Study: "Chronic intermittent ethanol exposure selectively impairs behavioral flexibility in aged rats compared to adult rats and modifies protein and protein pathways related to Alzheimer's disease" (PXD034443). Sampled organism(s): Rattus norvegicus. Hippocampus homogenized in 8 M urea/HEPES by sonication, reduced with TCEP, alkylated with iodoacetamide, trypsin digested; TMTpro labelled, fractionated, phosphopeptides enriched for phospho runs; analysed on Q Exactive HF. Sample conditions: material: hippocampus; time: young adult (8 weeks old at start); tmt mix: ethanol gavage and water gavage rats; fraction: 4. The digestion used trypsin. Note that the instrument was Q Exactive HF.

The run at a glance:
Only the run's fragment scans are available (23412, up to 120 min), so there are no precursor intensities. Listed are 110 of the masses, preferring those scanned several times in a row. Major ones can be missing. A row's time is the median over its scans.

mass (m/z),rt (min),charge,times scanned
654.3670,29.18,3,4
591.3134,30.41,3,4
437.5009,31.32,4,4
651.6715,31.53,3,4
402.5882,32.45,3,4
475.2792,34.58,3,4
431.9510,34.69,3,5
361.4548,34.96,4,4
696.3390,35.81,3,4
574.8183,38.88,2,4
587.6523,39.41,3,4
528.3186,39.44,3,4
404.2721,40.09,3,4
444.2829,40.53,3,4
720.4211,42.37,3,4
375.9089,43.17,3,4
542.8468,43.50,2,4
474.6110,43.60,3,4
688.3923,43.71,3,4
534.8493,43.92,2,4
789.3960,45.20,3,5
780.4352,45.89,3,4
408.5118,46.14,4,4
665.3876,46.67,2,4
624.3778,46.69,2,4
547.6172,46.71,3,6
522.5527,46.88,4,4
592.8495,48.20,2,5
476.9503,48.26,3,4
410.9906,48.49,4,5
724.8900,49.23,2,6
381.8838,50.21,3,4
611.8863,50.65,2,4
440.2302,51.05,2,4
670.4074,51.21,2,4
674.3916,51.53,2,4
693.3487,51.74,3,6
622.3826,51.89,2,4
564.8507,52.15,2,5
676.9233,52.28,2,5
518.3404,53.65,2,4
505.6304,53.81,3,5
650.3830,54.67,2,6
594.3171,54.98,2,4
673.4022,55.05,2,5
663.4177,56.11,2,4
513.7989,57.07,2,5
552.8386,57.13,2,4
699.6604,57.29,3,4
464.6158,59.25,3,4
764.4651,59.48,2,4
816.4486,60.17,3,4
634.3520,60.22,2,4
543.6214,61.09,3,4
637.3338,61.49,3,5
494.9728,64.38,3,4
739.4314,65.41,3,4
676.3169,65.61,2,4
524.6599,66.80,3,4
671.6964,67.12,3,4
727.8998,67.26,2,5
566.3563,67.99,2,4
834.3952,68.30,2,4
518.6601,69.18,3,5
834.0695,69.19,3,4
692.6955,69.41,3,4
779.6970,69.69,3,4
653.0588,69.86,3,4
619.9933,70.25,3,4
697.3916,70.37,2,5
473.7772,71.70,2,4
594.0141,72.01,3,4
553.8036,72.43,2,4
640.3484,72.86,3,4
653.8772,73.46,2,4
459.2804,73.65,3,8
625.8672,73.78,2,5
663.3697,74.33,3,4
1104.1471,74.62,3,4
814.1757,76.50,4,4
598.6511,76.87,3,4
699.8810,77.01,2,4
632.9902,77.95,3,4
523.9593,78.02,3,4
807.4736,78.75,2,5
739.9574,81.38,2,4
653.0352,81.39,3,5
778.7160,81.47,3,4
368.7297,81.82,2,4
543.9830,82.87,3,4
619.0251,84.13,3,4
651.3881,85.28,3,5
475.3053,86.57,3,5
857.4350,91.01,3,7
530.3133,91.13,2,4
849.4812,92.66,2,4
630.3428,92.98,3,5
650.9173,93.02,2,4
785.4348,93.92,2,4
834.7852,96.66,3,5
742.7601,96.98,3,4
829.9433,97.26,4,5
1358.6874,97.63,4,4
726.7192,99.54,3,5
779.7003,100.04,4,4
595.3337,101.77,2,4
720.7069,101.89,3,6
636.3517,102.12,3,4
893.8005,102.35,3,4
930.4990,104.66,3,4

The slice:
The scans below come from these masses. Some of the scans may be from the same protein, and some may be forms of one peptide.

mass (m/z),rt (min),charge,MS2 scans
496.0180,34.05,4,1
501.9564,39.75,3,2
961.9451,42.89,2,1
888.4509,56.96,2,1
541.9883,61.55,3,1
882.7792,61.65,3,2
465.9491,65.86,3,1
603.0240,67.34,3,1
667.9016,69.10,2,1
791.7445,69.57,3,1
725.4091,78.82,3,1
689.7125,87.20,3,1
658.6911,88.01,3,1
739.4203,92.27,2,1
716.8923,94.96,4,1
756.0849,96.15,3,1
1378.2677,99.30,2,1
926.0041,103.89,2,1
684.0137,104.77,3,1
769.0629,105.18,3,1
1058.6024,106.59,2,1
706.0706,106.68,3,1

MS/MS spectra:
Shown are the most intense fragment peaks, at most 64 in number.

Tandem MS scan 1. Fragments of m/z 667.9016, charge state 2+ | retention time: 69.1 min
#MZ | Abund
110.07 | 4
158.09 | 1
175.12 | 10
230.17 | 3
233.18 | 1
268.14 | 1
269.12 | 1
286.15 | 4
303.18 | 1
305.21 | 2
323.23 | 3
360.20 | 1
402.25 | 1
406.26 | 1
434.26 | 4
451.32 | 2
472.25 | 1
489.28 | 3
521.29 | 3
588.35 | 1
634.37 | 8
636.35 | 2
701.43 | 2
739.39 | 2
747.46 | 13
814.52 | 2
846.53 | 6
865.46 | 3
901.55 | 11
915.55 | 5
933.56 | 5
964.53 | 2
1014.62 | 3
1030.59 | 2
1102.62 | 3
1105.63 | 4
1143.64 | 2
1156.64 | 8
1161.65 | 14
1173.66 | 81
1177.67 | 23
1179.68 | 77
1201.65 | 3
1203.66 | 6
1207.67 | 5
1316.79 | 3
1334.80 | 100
Fragment annotation:
y1 +R 175.12
y2 +Q 303.18
y3 +V 402.25
y4 +S 489.28
y5 +V 588.35
y6 +L 701.43
y7 +L 814.52
y8 +S 901.55
b1 +(tmtpro)-E 434.26
b2 +S 521.29
b3 +L 634.37
b4 +L 747.46
b5 +V 846.53
b6 +S 933.56
y1-NH3 158.09
y2-NH3 286.15
y4-NH3 472.25
b6-H2O 915.55
b7-H2O 1014.62
a1 406.26
precursor 1334.80
whole tag 305.21
Suggested sequence: (tmtpro)-ESLLVSVQR
Match confidence: 0.99

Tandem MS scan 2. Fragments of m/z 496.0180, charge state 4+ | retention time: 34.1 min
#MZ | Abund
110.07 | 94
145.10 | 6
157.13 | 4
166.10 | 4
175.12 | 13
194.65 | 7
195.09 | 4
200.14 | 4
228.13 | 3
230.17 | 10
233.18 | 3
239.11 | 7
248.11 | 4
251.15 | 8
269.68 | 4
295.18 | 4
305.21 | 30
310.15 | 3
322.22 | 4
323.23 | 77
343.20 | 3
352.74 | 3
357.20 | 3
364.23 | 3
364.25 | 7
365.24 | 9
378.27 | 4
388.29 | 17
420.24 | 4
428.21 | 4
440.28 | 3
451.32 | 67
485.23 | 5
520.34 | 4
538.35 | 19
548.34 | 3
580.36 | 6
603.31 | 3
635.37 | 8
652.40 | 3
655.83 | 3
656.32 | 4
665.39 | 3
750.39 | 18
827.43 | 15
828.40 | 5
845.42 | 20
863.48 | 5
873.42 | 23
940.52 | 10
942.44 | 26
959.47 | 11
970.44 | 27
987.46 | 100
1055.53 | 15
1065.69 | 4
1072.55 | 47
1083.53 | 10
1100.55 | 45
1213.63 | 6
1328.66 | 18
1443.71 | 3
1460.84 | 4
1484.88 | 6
Fragment annotation:
y1 +K(tmtpro) 451.32
y2 +S 538.35
y2²⁺ 269.68
y3 +N 652.40
b5 873.42
b6 +N 987.46
b7 +I 1100.55
b8 +L 1213.63
b9 +D 1328.66
y2-H2O 520.34
y3-NH3 635.37
y4-NH3 750.39
y5-NH3 863.48
b5-H2O²⁺ 428.21
b6-NH3 970.44
b6-H2O²⁺ 485.23
b7-NH3 1083.53
b9-H2O²⁺ 655.83
b9-NH3²⁺ 656.32
a5 845.42
a6 959.47
a7 1072.55
int NI-CO 200.14
int NI 228.13
H immonium 110.07
whole tag 305.21
Suggested sequence: (tmtpro)-C(cam)PSSHNILDNSK(tmtpro) picked at isotope +1
Match confidence: 0.99

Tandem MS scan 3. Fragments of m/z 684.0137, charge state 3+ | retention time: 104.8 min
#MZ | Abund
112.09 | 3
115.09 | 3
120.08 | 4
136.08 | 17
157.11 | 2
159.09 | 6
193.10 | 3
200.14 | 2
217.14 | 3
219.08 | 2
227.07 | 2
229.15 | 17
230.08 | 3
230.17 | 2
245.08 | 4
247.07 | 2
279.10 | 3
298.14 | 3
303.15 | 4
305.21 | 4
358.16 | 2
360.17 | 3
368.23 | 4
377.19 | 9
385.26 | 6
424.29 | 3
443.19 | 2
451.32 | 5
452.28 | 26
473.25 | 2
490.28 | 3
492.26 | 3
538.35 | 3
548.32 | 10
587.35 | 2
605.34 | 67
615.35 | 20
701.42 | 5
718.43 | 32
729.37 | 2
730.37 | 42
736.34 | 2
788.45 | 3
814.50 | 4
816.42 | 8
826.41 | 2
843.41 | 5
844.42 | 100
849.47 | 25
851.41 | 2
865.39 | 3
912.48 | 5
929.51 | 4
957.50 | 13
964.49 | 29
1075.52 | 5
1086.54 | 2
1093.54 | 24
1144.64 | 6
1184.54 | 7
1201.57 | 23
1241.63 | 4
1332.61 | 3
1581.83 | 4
Fragment annotation:
y2 +PL 229.15
y3 +R 385.26
y4 +Y 548.32
y5 +G 605.34
y6 +I 718.43
y7 +M 849.47
y8 +D 964.49
y9 +E 1093.54
b1 +(tmtpro)-F 452.28
b2 +Y 615.35
b3 +D 730.37
b4 +N 844.42
b5 +I 957.50
b6 +E 1086.54
b7 +D 1201.57
b8 +M 1332.61
y3-NH3 368.23
y9-H2O 1075.52
b4-H2O 826.41
b7-NH3 1184.54
a1 424.29
a2 587.35
a4 816.42
a5 929.51
int DM-CO 219.08
int ED-H2O 227.07
int DN 230.08
int ED 245.08
int DM 247.07
int YD 279.10
int IED 358.16
int GYR 377.19
int IGYR 490.28
R-NH3 immonium 112.09
F immonium 120.08
Y immonium 136.08
whole tag 305.21
Suggested sequence: (tmtpro)-FYDNIEDMIGYRPL
Match confidence: 0.99

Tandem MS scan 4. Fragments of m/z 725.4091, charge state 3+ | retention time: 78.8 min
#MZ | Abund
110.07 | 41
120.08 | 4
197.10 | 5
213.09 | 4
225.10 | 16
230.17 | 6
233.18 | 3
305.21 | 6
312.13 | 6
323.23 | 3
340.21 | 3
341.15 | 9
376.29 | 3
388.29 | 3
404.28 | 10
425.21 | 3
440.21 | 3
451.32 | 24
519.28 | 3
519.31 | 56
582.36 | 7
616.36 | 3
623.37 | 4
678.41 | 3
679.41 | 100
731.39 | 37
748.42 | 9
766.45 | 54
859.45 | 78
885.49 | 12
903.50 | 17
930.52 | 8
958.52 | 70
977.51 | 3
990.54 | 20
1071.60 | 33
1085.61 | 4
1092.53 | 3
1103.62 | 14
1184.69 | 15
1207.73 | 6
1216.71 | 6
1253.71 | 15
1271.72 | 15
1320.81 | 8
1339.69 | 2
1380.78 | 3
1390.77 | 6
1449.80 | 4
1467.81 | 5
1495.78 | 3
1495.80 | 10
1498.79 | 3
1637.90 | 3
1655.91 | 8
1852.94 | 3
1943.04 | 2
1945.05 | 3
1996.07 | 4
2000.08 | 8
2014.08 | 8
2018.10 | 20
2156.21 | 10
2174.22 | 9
Fragment annotation:
y1 +K(tmtpro) 451.32
y2 +M 582.36
y3 +P 679.41
y3²⁺ 340.21
y4 +S 766.45
y5 +H 903.50
y6 +S 990.54
y7 +L 1103.62
y8 +I 1216.71
y12 1655.91
b1 +(tmtpro)-V 404.28
b2 +D 519.31
b3 +P 616.36
b4 +D 731.39
b5 +Q 859.45
b6 +V 958.52
b7 +I 1071.60
b8 +L 1184.69
b9 +S 1271.72
b11 +HS 1495.80
y5-H2O 885.49
y7-H2O 1085.61
y12-H2O 1637.90
b9-H2O 1253.71
b10-H2O 1390.77
a1 376.29
a6 930.52
a11 1467.81
precursor 2174.22
int SH-CO 197.10
int DP 213.09
int SH 225.10
int SHS 312.13
int PDQ 341.15
int LSHS 425.21
int PDQV 440.21
H immonium 110.07
whole tag 305.21
Suggested sequence: (tmtpro)-VDPDQVILSHSPMK(tmtpro)
Match confidence: 0.99

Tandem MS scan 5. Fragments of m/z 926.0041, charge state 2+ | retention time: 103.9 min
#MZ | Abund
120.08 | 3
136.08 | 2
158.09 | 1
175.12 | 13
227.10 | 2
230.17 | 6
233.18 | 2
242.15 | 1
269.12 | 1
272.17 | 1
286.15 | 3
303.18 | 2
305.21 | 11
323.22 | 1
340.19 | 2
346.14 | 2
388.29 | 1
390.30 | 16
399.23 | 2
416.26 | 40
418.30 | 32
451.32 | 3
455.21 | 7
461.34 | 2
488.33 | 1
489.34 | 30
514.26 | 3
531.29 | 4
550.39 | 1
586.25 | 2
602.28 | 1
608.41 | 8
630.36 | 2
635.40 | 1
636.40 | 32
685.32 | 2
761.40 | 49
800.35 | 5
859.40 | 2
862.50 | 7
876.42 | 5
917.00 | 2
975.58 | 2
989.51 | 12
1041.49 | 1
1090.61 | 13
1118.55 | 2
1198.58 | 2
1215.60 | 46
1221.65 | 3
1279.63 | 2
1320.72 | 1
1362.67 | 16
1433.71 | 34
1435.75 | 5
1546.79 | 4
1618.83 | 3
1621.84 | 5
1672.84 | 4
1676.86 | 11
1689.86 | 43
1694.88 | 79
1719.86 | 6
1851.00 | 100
Fragment annotation:
y1 +R 175.12
y2 +Q 303.18
y3 +L 416.26
y4 +D 531.29
y5 +V 630.36
y6 +M 761.40
y7 +D 876.42
y8 +L 989.51
y9 +E 1118.55
y10 +P 1215.60
y11 +F 1362.67
y12 +A 1433.71
b1 +(tmtpro)-I 418.30
b2 +A 489.34
b3 +F 636.40
b5 +PE 862.50
b6 +L 975.58
b7 +D 1090.61
b8 +M 1221.65
b9 +V 1320.72
b10 +D 1435.75
y1-NH3 158.09
y2-NH3 286.15
y3-NH3 399.23
y4-NH3 514.26
y7-NH3 859.40
y10-NH3 1198.58
a1 390.30
a2 461.34
a3 608.41
precursor-H2O²⁺ 917.00
precursor 1851.00
int PE 227.10
int LQ 242.15
int PEL 340.19
int DMV 346.14
int PELD 455.21
int PELDM 586.25
int PELDMV 685.32
F immonium 120.08
whole tag 305.21
Suggested sequence: (tmtpro)-IAFPELDMVDLQR
Match confidence: 0.99

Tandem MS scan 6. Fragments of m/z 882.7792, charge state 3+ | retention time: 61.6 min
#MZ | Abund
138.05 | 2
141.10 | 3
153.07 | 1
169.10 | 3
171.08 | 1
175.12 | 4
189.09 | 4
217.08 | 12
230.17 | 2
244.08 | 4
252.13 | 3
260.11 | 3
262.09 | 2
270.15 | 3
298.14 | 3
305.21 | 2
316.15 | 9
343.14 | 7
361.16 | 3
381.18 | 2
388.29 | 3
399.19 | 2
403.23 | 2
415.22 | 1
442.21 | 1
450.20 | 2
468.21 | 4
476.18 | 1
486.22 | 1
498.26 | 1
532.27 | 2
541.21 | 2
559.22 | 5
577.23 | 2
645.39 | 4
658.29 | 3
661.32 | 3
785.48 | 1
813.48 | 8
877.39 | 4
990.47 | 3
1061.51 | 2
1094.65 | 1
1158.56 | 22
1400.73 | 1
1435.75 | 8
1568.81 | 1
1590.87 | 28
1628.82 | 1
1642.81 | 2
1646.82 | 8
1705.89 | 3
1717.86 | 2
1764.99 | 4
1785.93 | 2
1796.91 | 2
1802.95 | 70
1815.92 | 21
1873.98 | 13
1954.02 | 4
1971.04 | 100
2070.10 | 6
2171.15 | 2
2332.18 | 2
Fragment annotation:
y1 +R 175.12
y3 +VE 403.23
y4 +E 532.27
y5 +E 661.32
y7 +SE 877.39
y8 +L 990.47
y9 +A 1061.51
y10 +P 1158.56
y11 +K(tmtpro) 1590.87
y12 +D 1705.89
y13 +P 1802.95
y14 +A 1873.98
y15 +P 1971.04
y16 +V 2070.10
y17 +T 2171.15
b2 +SE 217.08
b3 +V 316.15
b4 +C(cam) 476.18
b5 +T 577.23
y13-NH3 1785.93
y15-NH3 1954.02
b3-H2O 298.14
b5-H2O 559.22
b6-H2O 658.29
a2 189.09
int PA-CO 141.10
int PA 169.10
int C(cam)T-H2O 244.08
int VC(cam) 260.11
int C(cam)T 262.09
int VC(cam)T-H2O 343.14
int VC(cam)T 361.16
int PAPD 381.18
int PALSE 498.26
int PDK(tmtpro) 645.39
int PAPDK(tmtpro) 813.48
whole tag 305.21
Suggested sequence: SEVC(cam)TVPAPDK(tmtpro)PALSEEEVER
Match confidence: 0.99

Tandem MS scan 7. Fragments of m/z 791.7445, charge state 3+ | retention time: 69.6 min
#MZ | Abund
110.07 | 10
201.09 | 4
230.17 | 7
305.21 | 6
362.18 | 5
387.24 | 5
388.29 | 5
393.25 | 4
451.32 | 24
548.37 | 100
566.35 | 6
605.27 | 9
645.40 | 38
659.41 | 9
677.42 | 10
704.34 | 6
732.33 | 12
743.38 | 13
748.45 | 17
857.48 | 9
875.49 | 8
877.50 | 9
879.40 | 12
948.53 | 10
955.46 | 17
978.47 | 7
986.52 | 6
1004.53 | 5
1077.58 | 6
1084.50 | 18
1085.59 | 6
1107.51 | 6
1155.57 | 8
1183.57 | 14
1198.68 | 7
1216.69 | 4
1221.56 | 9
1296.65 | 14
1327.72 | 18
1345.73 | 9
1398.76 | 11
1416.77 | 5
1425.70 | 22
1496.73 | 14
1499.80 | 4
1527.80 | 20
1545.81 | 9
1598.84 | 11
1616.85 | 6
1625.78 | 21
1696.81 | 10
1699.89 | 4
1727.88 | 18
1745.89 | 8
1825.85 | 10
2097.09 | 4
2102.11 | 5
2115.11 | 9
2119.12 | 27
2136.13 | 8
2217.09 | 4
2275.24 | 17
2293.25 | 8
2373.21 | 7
Fragment annotation: none
Suggested sequence: no reliable match

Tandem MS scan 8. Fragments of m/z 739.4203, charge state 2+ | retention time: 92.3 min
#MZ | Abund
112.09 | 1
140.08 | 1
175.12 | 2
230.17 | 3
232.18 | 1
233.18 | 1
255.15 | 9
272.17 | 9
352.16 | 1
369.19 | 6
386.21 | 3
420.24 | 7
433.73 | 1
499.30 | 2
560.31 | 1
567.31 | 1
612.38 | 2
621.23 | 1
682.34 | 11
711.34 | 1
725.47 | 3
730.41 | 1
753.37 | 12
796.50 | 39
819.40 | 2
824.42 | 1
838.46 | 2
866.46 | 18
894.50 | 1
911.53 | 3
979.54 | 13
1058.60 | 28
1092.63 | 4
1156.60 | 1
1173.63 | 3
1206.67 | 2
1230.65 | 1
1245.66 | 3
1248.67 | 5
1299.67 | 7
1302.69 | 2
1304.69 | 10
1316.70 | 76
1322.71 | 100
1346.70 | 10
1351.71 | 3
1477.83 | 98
Fragment annotation:
y1 +R 175.12
y2 +P 272.17
y3 +N 386.21
y4 +I 499.30
y5 +L 612.38
y6 +L 725.47
y7 +A 796.50
y8 +D 911.53
y9 +F 1058.60
b1 +(tmtpro)-D 420.24
b2 +F 567.31
b3 +D 682.34
b4 +A 753.37
b5 +L 866.46
b6 +L 979.54
b7 +I 1092.63
b8 +N 1206.67
y2-NH3 255.15
y3-NH3 369.19
y8-NH3 894.50
a5 838.46
precursor-H2O²⁺ 730.41
precursor 1477.83
R-NH3 immonium 112.09
Suggested sequence: (tmtpro)-DFDALLINPR
Match confidence: 0.99

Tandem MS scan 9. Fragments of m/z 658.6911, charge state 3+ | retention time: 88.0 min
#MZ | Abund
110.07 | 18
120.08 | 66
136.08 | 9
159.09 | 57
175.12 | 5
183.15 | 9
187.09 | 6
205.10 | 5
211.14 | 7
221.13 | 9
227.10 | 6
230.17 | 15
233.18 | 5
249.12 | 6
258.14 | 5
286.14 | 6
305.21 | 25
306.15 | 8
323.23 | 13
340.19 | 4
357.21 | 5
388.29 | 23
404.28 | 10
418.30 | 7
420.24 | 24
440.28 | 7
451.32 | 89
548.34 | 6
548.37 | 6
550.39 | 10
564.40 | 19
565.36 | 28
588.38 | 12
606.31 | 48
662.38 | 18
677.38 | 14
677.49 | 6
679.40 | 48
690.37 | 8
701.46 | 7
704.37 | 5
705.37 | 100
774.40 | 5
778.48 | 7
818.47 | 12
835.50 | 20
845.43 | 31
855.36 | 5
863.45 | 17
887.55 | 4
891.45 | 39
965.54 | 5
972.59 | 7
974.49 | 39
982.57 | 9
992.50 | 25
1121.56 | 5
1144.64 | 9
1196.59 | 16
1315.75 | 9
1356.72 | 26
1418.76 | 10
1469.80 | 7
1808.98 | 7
Fragment annotation:
y1 +K(tmtpro) 451.32
y2 +N 565.36
y3 +N 679.40
y4 +V 778.48
y5 +G 835.50
y6 +F 982.57
b1 +(tmtpro)-N(deam) 420.24
b3 +GE 606.31
b4 +V 705.37
b5 +W 891.45
b6 +T 992.50
b8 +FG 1196.59
y2-NH3 548.34
y3-NH3 662.38
y5-NH3 818.47
y6-NH3 965.54
b6-H2O 974.49
b7-H2O 1121.56
a4 677.38
int FG 205.10
int TF-CO 221.13
int TF 249.12
int GEV 286.14
int TFG 306.15
F immonium 120.08
W immonium 159.09
whole tag 305.21
Suggested sequence: (tmtpro)-N(deam)GEVWTFGVNNK(tmtpro)
Match confidence: 0.99

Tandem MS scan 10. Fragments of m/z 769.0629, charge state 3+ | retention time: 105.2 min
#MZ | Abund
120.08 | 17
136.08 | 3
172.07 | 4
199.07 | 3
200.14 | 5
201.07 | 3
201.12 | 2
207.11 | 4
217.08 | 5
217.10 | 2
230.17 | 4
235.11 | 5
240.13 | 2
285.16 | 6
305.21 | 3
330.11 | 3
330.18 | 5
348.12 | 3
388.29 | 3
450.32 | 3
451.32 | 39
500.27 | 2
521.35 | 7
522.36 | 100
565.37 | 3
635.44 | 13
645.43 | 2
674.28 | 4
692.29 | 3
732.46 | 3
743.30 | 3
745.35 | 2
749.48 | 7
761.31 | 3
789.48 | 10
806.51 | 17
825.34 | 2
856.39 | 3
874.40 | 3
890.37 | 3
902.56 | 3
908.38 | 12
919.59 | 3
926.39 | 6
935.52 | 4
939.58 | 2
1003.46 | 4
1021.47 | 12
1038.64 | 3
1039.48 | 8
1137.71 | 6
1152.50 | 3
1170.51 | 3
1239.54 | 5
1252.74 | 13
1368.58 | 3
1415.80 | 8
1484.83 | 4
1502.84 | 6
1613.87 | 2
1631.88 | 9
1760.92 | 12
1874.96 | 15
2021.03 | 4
Fragment annotation:
y1 +K(tmtpro) 451.32
y2 +A 522.36
y3 +I 635.44
y4 +N 749.48
y5 +G 806.51
y6 +L 919.59
b2 +FS 235.11
b7 825.34
b8 +T 926.39
b9 +L 1039.48
b10 +M 1170.51
y4-NH3 732.46
y5-NH3 789.48
y6-NH3 902.56
b2-H2O 217.10
b3-H2O 330.18
b8-H2O 908.38
b9-H2O 1021.47
b10-H2O 1152.50
b11-H2O 1239.54
b12-H2O 1368.58
a2 207.11
int GN 172.07
int SE-H2O 199.07
int SL 201.12
int SE 217.08
int LGN 285.16
int MSE-H2O 330.11
int MSE 348.12
F immonium 120.08
whole tag 305.21
Suggested sequence: FSLSC(cam)TETLMSELGNIAK(tmtpro)
Match confidence: 0.99

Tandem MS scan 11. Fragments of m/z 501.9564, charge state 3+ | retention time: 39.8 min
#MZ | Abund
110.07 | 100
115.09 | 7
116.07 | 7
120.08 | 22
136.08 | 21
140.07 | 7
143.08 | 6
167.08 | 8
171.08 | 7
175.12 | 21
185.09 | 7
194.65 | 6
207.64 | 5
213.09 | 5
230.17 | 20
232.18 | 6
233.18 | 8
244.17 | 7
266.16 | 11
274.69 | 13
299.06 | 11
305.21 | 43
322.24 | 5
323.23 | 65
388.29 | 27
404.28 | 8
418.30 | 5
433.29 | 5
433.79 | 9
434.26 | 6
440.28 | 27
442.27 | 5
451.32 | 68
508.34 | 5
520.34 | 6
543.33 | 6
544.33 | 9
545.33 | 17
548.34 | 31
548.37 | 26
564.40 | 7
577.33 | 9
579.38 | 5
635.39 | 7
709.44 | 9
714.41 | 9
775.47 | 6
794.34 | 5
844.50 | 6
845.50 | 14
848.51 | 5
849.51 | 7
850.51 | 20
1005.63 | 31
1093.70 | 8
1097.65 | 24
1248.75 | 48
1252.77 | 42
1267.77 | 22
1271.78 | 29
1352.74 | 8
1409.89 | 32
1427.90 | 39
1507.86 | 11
Fragment annotation: none
Suggested sequence: no reliable match

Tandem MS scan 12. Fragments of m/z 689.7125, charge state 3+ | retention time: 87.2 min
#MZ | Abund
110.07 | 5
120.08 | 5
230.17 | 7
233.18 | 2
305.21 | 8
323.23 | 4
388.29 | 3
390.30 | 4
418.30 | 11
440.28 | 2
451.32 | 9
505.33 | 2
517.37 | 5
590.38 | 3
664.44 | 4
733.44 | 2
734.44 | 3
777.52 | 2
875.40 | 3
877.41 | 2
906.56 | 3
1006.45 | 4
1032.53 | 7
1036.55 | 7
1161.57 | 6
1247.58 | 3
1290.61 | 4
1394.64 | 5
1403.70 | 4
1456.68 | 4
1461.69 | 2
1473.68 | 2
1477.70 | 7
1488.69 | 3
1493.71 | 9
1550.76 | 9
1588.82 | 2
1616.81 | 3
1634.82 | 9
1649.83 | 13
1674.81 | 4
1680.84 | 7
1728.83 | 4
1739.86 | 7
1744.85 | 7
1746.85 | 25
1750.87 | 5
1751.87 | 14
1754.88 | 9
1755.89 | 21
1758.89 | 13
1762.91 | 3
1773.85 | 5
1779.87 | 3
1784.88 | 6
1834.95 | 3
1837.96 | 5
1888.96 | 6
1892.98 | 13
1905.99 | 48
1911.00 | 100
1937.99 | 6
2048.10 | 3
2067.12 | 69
Fragment annotation:
y1 +K(tmtpro) 451.32
y7 1161.57
y8 +E 1290.61
y9 +L 1403.70
y10 +F 1550.76
y11 +V 1649.83
b1 +(tmtpro)-I 418.30
b2 +V 517.37
b3 +F 664.44
b4 +L 777.52
b5 +E 906.56
b11 1616.81
a1 390.30
a11 1588.82
precursor 2067.12
F immonium 120.08
whole tag 305.21
Suggested sequence: (tmtpro)-IVFLEESSQQEK(tmtpro) with a sodium ion in place of a proton (+21.982 Da) (unlocalised)
Match confidence: 0.40

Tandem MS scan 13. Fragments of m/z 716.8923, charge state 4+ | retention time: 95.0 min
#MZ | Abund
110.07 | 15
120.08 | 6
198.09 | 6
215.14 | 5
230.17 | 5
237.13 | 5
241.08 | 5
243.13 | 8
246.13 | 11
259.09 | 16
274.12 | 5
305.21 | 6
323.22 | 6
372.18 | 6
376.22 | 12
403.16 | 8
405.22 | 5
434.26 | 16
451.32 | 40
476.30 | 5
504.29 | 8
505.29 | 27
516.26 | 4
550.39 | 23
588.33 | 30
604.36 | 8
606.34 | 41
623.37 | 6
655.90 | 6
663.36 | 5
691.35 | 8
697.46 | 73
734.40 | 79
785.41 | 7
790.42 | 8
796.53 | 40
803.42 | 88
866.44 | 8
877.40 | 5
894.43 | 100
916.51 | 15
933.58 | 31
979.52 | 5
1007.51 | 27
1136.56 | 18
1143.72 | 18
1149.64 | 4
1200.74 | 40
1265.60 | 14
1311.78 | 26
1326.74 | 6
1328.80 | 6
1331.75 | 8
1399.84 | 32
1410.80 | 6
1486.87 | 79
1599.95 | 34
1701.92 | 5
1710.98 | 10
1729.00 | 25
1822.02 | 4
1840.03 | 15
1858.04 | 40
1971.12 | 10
Fragment annotation:
y1 +K(tmtpro) 451.32
y2 +V 550.39
y3 +F 697.46
y4 +V 796.53
y5 +H 933.58
y7 +PL 1143.72
y8 +G 1200.74
y9 +Q 1328.80
y10 +A 1399.84
y11 +S 1486.87
y12 +L 1599.95
y13 +E 1729.00
y14 +E 1858.04
y15 +I 1971.12
b1 +(tmtpro)-E 434.26
b2 +A 505.29
b3 +T 606.34
b4 +Q 734.40
b5 +C(cam) 894.43
b6 +I 1007.51
b7 +E 1136.56
b8 +E 1265.60
y9-NH3 1311.78
y13-H2O 1710.98
y14-H2O 1840.03
b3-H2O 588.33
b5-NH3 877.40
a5 866.44
a6 979.52
int IE-CO 215.14
int HV 237.13
int EE-H2O 241.08
int IE 243.13
int C(cam)I-CO 246.13
int EE 259.09
int C(cam)I 274.12
int IEE 372.18
int C(cam)IE 403.16
int GPLH 405.22
H immonium 110.07
F immonium 120.08
whole tag 305.21
Suggested sequence: (tmtpro)-EATQC(cam)IEELSAQGPLHVFVK(tmtpro)
Match confidence: 0.99

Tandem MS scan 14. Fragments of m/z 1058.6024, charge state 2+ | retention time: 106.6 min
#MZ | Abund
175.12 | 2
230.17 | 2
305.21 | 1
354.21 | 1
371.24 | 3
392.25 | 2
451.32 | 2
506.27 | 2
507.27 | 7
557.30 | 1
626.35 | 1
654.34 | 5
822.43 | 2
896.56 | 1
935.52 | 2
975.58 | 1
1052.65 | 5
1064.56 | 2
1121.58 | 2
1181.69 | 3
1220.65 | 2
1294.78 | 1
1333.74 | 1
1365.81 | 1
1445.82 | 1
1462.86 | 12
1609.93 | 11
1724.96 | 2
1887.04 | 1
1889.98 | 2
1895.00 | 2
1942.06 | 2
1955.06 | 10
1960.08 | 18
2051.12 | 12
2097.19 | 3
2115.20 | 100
Fragment annotation:
y1 +R 175.12
y3 +PV 371.24
y5 +GE 557.30
y8 +LLL 896.56
y10 +GV 1052.65
y11 +E 1181.69
y12 +I 1294.78
y13 +A 1365.81
y14 +P 1462.86
y15 +F 1609.93
y16 +D 1724.96
b1 +(tmtpro)-S 392.25
b2 +D 507.27
b3 +F 654.34
b5 +PA 822.43
b6 +I 935.52
b7 +E 1064.56
b8 +G 1121.58
b9 +V 1220.65
b10 +L 1333.74
y3-NH3 354.21
a3 626.35
whole tag 305.21
Suggested sequence: (tmtpro)-SDFPAIEGVLLLGEPVR
Match confidence: 0.99

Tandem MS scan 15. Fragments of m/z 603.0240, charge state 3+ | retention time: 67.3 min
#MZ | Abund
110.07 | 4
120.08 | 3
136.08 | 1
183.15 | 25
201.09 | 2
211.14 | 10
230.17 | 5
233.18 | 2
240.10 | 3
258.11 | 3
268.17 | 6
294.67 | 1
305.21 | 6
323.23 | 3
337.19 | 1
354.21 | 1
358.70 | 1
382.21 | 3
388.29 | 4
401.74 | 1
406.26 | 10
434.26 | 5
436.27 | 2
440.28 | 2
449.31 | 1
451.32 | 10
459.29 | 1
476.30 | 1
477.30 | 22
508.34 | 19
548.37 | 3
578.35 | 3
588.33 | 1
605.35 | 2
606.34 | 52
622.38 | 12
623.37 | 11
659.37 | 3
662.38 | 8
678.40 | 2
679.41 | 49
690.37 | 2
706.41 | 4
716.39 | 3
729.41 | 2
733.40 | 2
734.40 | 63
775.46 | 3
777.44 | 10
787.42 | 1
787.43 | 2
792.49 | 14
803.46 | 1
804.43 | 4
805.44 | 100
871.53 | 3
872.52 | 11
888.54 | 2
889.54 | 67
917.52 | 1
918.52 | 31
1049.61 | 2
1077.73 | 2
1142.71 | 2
Fragment annotation:
y1 +K(tmtpro) 451.32
y2 +G 508.34
y3 +N 622.38
y4 +G 679.41
y5 +L 792.49
y6 +P 889.54
b1 +(tmtpro)-T 406.26
b2 +A 477.30
b3 +E 606.34
b4 +Q 734.40
b5 +A 805.44
b6 +L 918.52
y3-NH3 605.35
y4-NH3 662.38
y5-NH3 775.46
y6-NH3 872.52
b2-H2O 459.29
b3-H2O 588.33
b4-H2O 716.39
b5-H2O 787.43
a2 449.31
a3 578.35
a4 706.41
a5 777.44
int LP-CO 183.15
int AE 201.09
int LP 211.14
int EQ-H2O 240.10
int EQ 258.11
int PLG 268.17
int PLGN 382.21
whole tag 305.21
Suggested sequence: (tmtpro)-TAEQALPLGNGK(tmtpro)
Match confidence: 0.99

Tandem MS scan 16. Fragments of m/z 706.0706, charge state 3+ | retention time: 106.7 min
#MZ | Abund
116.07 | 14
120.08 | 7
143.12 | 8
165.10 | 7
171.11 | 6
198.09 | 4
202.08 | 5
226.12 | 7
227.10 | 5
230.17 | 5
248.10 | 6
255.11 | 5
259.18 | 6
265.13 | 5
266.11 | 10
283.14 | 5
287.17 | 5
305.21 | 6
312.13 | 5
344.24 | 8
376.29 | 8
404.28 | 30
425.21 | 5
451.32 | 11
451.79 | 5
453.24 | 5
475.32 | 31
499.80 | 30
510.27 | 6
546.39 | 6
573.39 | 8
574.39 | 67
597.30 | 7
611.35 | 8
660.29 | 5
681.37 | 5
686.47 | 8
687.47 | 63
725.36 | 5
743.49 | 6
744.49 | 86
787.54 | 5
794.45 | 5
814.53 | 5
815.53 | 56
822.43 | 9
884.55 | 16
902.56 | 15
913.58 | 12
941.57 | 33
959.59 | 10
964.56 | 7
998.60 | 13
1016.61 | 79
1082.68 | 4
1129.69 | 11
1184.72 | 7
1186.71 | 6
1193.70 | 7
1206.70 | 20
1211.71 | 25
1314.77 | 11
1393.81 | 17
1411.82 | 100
Fragment annotation:
b5 822.43
F immonium 120.08
whole tag 305.21
Suggested sequence: (tmtpro)-SDFPAIEGVLLLGEPVR
Match confidence: 0.60

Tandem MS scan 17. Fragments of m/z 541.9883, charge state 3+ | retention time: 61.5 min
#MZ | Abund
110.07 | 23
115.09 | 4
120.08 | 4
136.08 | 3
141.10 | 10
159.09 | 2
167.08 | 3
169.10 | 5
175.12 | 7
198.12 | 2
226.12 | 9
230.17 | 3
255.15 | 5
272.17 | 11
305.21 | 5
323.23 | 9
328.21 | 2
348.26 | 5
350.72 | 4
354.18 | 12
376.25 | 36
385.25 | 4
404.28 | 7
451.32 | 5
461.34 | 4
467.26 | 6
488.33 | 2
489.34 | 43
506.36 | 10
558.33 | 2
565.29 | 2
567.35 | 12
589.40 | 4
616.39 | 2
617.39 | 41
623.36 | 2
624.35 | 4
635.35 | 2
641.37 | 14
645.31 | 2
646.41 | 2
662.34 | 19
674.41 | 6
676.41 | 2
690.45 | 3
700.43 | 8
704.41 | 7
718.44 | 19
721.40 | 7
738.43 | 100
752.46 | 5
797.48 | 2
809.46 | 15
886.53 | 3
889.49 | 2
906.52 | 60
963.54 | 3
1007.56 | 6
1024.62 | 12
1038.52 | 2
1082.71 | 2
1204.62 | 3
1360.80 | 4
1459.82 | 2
Fragment annotation:
y1 +R 175.12
y2 +P 272.17
y3 +I 385.25
y5 +QQ 641.37
y6 +P 738.43
y7 +A 809.46
y8 +P 906.52
y9 +T 1007.56
b1 +(tmtpro)-A 376.25
b2 +L 489.34
b3 +Q 617.39
b4 +T 718.44
b6 +PA 886.53
y2-NH3 255.15
y5-NH3 624.35
y6-NH3 721.40
y8-NH3 889.49
b4-H2O 700.43
b5-H2O 797.48
a1 348.26
a2 461.34
a3 589.40
a4 690.45
int PA-CO 141.10
int PA 169.10
int PQ-CO 198.12
int PQ 226.12
int PQQ 354.18
int PQQI 467.26
int PAPQQI 635.35
whole tag 305.21
Suggested sequence: (tmtpro)-ALQTPAPQQIPR
Match confidence: 0.99

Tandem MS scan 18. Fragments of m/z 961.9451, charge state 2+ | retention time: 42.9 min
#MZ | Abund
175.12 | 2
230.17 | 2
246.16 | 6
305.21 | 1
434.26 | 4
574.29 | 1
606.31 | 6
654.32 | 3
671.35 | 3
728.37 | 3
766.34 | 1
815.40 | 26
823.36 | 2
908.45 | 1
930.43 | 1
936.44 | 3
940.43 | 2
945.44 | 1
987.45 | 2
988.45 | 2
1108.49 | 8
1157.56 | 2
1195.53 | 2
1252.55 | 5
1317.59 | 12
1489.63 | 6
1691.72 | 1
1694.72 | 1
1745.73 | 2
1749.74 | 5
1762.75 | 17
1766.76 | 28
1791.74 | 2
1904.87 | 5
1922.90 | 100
Fragment annotation:
y1 +R 175.12
y6 574.29
y7 +P 671.35
y8 +G 728.37
y9 +S 815.40
y10 +D 930.43
y11 +G 987.45
y13 +GL 1157.56
y14 +C(cam) 1317.59
y16 +GD 1489.63
b1 +(tmtpro)-E 434.26
b3 +GD 606.31
b4 +C(cam) 766.34
b5 +G 823.36
b6 +L 936.44
b8 +GD 1108.49
b9 +S 1195.53
b10 +G 1252.55
y7-NH3 654.32
a6 908.45
precursor 1922.90
whole tag 305.21
y11 isotope 988.45
Suggested sequence: (tmtpro)-EGDC(cam)GLGDSGPPGTSGR
Match confidence: 0.99

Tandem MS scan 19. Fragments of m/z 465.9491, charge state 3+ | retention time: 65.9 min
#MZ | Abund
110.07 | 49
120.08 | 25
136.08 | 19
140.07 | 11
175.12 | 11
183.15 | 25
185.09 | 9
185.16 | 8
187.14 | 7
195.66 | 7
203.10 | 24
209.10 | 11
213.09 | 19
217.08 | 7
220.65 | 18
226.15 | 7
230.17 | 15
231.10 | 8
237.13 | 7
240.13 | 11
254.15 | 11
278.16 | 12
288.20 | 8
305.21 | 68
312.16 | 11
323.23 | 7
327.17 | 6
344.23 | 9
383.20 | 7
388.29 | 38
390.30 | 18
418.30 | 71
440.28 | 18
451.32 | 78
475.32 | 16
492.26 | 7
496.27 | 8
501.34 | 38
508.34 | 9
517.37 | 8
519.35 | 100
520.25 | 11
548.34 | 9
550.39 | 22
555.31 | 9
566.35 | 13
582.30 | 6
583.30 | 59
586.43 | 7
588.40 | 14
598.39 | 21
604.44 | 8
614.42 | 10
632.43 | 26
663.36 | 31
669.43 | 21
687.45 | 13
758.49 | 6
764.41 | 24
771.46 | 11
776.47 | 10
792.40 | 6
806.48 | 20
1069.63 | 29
Fragment annotation:
y1 +K(tmtpro) 451.32
y2 +D 566.35
b1 +(tmtpro)-L 418.30
y2-H2O 548.34
y3-H2O 663.36
a1 390.30
whole tag 305.21
Suggested sequence: (tmtpro)-LPISDDK(tmtpro)
Match confidence: 0.45

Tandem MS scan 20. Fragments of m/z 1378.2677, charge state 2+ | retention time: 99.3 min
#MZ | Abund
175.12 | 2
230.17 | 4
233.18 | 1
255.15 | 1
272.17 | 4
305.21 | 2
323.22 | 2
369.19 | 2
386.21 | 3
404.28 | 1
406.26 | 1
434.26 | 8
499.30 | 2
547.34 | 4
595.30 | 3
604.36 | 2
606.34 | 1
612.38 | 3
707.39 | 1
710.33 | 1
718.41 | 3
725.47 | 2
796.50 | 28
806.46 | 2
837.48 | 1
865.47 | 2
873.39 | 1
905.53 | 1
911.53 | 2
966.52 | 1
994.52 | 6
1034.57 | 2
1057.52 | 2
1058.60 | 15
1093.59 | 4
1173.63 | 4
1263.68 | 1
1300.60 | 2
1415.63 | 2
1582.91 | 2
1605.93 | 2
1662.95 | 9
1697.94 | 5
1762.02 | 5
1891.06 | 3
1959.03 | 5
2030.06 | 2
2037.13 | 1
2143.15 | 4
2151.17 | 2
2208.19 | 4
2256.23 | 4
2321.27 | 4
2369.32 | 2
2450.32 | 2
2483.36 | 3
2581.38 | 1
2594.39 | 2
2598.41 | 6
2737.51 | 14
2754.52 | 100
Against scan 8, the neutral mass is about 1277.69 Da heavier. The peaks in common include scan 8's y2, y3, y4, y5, y6, y7, y8 and y9. Moved by the same mass: that scan's b1 to 1697.94 (b10 here).
Fragment annotation:
y1 +R 175.12
y2 +P 272.17
y3 +N 386.21
y4 +I 499.30
y5 +L 612.38
y6 +L 725.47
y7 +A 796.50
y8 +D 911.53
y9 +F 1058.60
y10 +D 1173.63
y11 +K(tmtpro) 1605.93
y12 +G 1662.95
y13 +V 1762.02
y14 +E 1891.06
b1 +(tmtpro)-E 434.26
b2 +I 547.34
b3 +G 604.36
b4 +N 718.41
b5 +F 865.47
b6 +E 994.52
b7 +V 1093.59
b9 +GK(tmtpro) 1582.91
b10 +D 1697.94
y2-NH3 255.15
y3-NH3 369.19
a1 406.26
a5 837.48
a6 966.52
whole tag 305.21
Suggested sequence: (tmtpro)-EIGNFEVGK(tmtpro)DFDALLINPR
Match confidence: 0.99

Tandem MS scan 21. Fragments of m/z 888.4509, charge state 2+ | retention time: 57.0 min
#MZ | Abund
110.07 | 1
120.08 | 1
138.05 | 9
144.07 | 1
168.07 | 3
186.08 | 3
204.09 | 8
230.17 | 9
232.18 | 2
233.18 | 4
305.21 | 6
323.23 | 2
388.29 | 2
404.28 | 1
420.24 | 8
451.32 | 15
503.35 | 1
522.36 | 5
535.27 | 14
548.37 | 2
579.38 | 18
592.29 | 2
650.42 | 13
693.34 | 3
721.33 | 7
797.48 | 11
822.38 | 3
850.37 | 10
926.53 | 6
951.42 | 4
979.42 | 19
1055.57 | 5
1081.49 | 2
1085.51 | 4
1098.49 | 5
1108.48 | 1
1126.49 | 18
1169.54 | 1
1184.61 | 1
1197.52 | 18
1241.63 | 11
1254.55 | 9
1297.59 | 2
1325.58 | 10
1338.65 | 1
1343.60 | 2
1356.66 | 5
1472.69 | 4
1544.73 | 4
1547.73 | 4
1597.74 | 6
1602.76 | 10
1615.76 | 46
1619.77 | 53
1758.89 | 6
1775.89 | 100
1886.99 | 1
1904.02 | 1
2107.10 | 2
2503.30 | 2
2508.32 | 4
Fragment annotation:
y1 +K(tmtpro) 451.32
y2 +A 522.36
y3 +G 579.38
y4 +A 650.42
y5 +F 797.48
y6 +E 926.53
y7 +E 1055.57
y8 +E 1184.61
y9 +G 1241.63
y10 +D 1356.66
b1 +(tmtpro)-D 420.24
b2 +D 535.27
b3 +G 592.29
b4 +E 721.33
b5 +E 850.37
b6 +E 979.42
b7 +F 1126.49
b8 +A 1197.52
b9 +G 1254.55
b10 +A 1325.58
y10-H2O 1338.65
b7-H2O 1108.48
a4 693.34
a5 822.38
a6 951.42
a7 1098.49
a8 1169.54
a10 1297.59
precursor 1775.89
F immonium 120.08
whole tag 305.21
Suggested sequence: (tmtpro)-DDGEEEFAGAK(tmtpro)
Match confidence: 0.99

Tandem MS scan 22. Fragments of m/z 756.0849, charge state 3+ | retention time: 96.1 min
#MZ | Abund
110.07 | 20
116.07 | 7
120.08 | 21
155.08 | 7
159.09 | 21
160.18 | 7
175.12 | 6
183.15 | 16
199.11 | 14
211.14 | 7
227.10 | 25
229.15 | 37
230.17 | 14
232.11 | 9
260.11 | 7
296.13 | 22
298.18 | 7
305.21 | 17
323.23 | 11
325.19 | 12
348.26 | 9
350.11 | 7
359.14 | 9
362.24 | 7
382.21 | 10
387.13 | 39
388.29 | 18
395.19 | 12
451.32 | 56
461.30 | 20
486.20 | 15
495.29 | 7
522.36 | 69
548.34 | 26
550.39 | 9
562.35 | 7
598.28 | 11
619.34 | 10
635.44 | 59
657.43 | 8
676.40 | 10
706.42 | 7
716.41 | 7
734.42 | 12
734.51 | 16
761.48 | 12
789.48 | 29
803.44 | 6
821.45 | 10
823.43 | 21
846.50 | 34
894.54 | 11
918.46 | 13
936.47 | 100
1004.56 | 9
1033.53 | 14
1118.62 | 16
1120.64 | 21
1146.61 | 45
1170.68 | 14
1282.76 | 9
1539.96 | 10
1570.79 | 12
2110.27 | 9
Fragment annotation:
y1 +K(tmtpro) 451.32
y2 +A 522.36
y3 +I 635.44
y4 +V 734.51
y5 +C(cam) 894.54
y7 +PE 1120.64
b1 +(tmtpro)-G 362.24
b2 +V 461.30
b3 +S 548.34
b4 +W 734.42
b5 +S 821.45
b6 +D 936.47
b7 +P 1033.53
b8 +L 1146.61
b4-H2O 716.41
b5-H2O 803.44
b6-H2O 918.46
a4 706.42
a8 1118.62
int PL-CO 183.15
int PE-CO 199.11
int PL 211.14
int PE 227.10
int C(cam)V-CO 232.11
int C(cam)V 260.11
int PEC(cam) 387.13
int WSDP 486.20
W immonium 159.09
whole tag 305.21
Suggested sequence: (tmtpro)-GVSWSDPLPEC(cam)VIAK(tmtpro)
Match confidence: 0.99

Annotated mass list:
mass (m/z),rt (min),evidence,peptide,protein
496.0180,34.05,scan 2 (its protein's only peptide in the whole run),(tmtpro)-C(cam)PSSHNILDNSK(tmtpro) picked at isotope +1,Nt5c3b (rests on one peptide)
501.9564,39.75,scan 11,unlabelled,-
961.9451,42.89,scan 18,(tmtpro)-EGDC(cam)GLGDSGPPGTSGR,Cpd
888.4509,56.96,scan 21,(tmtpro)-DDGEEEFAGAK(tmtpro),Ccar2
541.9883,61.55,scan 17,(tmtpro)-ALQTPAPQQIPR,Eif4g3
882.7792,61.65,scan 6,SEVC(cam)TVPAPDK(tmtpro)PALSEEEVER,Eif4g3
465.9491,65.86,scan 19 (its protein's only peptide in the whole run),(tmtpro)-LPISDDK(tmtpro) (only a guess),"Efcab3, if the peptide is right (rests on one peptide)"
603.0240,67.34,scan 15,(tmtpro)-TAEQALPLGNGK(tmtpro),Slc6a11
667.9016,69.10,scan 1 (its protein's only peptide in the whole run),(tmtpro)-ESLLVSVQR,Ndel1 (rests on one peptide)
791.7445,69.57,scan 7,unlabelled,-
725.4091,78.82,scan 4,(tmtpro)-VDPDQVILSHSPMK(tmtpro),Hdhd5
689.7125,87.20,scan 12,(tmtpro)-IVFLEESSQQEK(tmtpro) with a sodium ion in place of a proton (+21.982 Da) (unlocalised) (only a guess),"Gda, if the peptide is right"
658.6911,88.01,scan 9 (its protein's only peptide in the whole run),(tmtpro)-N(deam)GEVWTFGVNNK(tmtpro),Mycbp2 (rests on one peptide)
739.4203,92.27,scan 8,(tmtpro)-DFDALLINPR,Gda
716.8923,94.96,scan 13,(tmtpro)-EATQC(cam)IEELSAQGPLHVFVK(tmtpro),Eif4g3
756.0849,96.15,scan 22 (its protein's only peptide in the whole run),(tmtpro)-GVSWSDPLPEC(cam)VIAK(tmtpro),C4bpa (rests on one peptide)
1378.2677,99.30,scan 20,(tmtpro)-EIGNFEVGK(tmtpro)DFDALLINPR,Gda
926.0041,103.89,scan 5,(tmtpro)-IAFPELDMVDLQR,Hdhd5
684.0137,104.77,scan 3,(tmtpro)-FYDNIEDMIGYRPL,Slc6a11
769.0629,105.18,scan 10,FSLSC(cam)TETLMSELGNIAK(tmtpro),Gda
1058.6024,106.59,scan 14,(tmtpro)-SDFPAIEGVLLLGEPVR,Hdhd5
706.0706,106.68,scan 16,(tmtpro)-SDFPAIEGVLLLGEPVR (uncertain),"Hdhd5, if the peptide is right"

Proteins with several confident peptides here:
- Scans 3 and 15: 2 peptides of Sodium- and chloride-dependent GABA transporter 3 (Slc6a11, P31647). These scans cover residues 2-13 and 491-504 of its 627 residues.
- Scans 4, 5 and 14: 3 peptides of Haloacid dehalogenase like hydrolase domain containing 5 (Hdhd5, D3ZQB6). These scans cover residues 153-166, 204-216 and 225-241 of its 422 residues. Scan 16 may belong here too.
- Scans 6, 13 and 17: 3 peptides of Eukaryotic translation initiation factor 4 gamma, 3 (Eif4g3, A0A8I6A378). These scans cover residues 93-104, 1388-1408 and 1425-1444 of its 1769 residues.
- Scans 8, 10 and 20: 3 peptides of Guanine deaminase (Gda, Q9WTT6). These scans cover residues 214-231 and 385-403 of its 454 residues. Scan 12 may belong here too.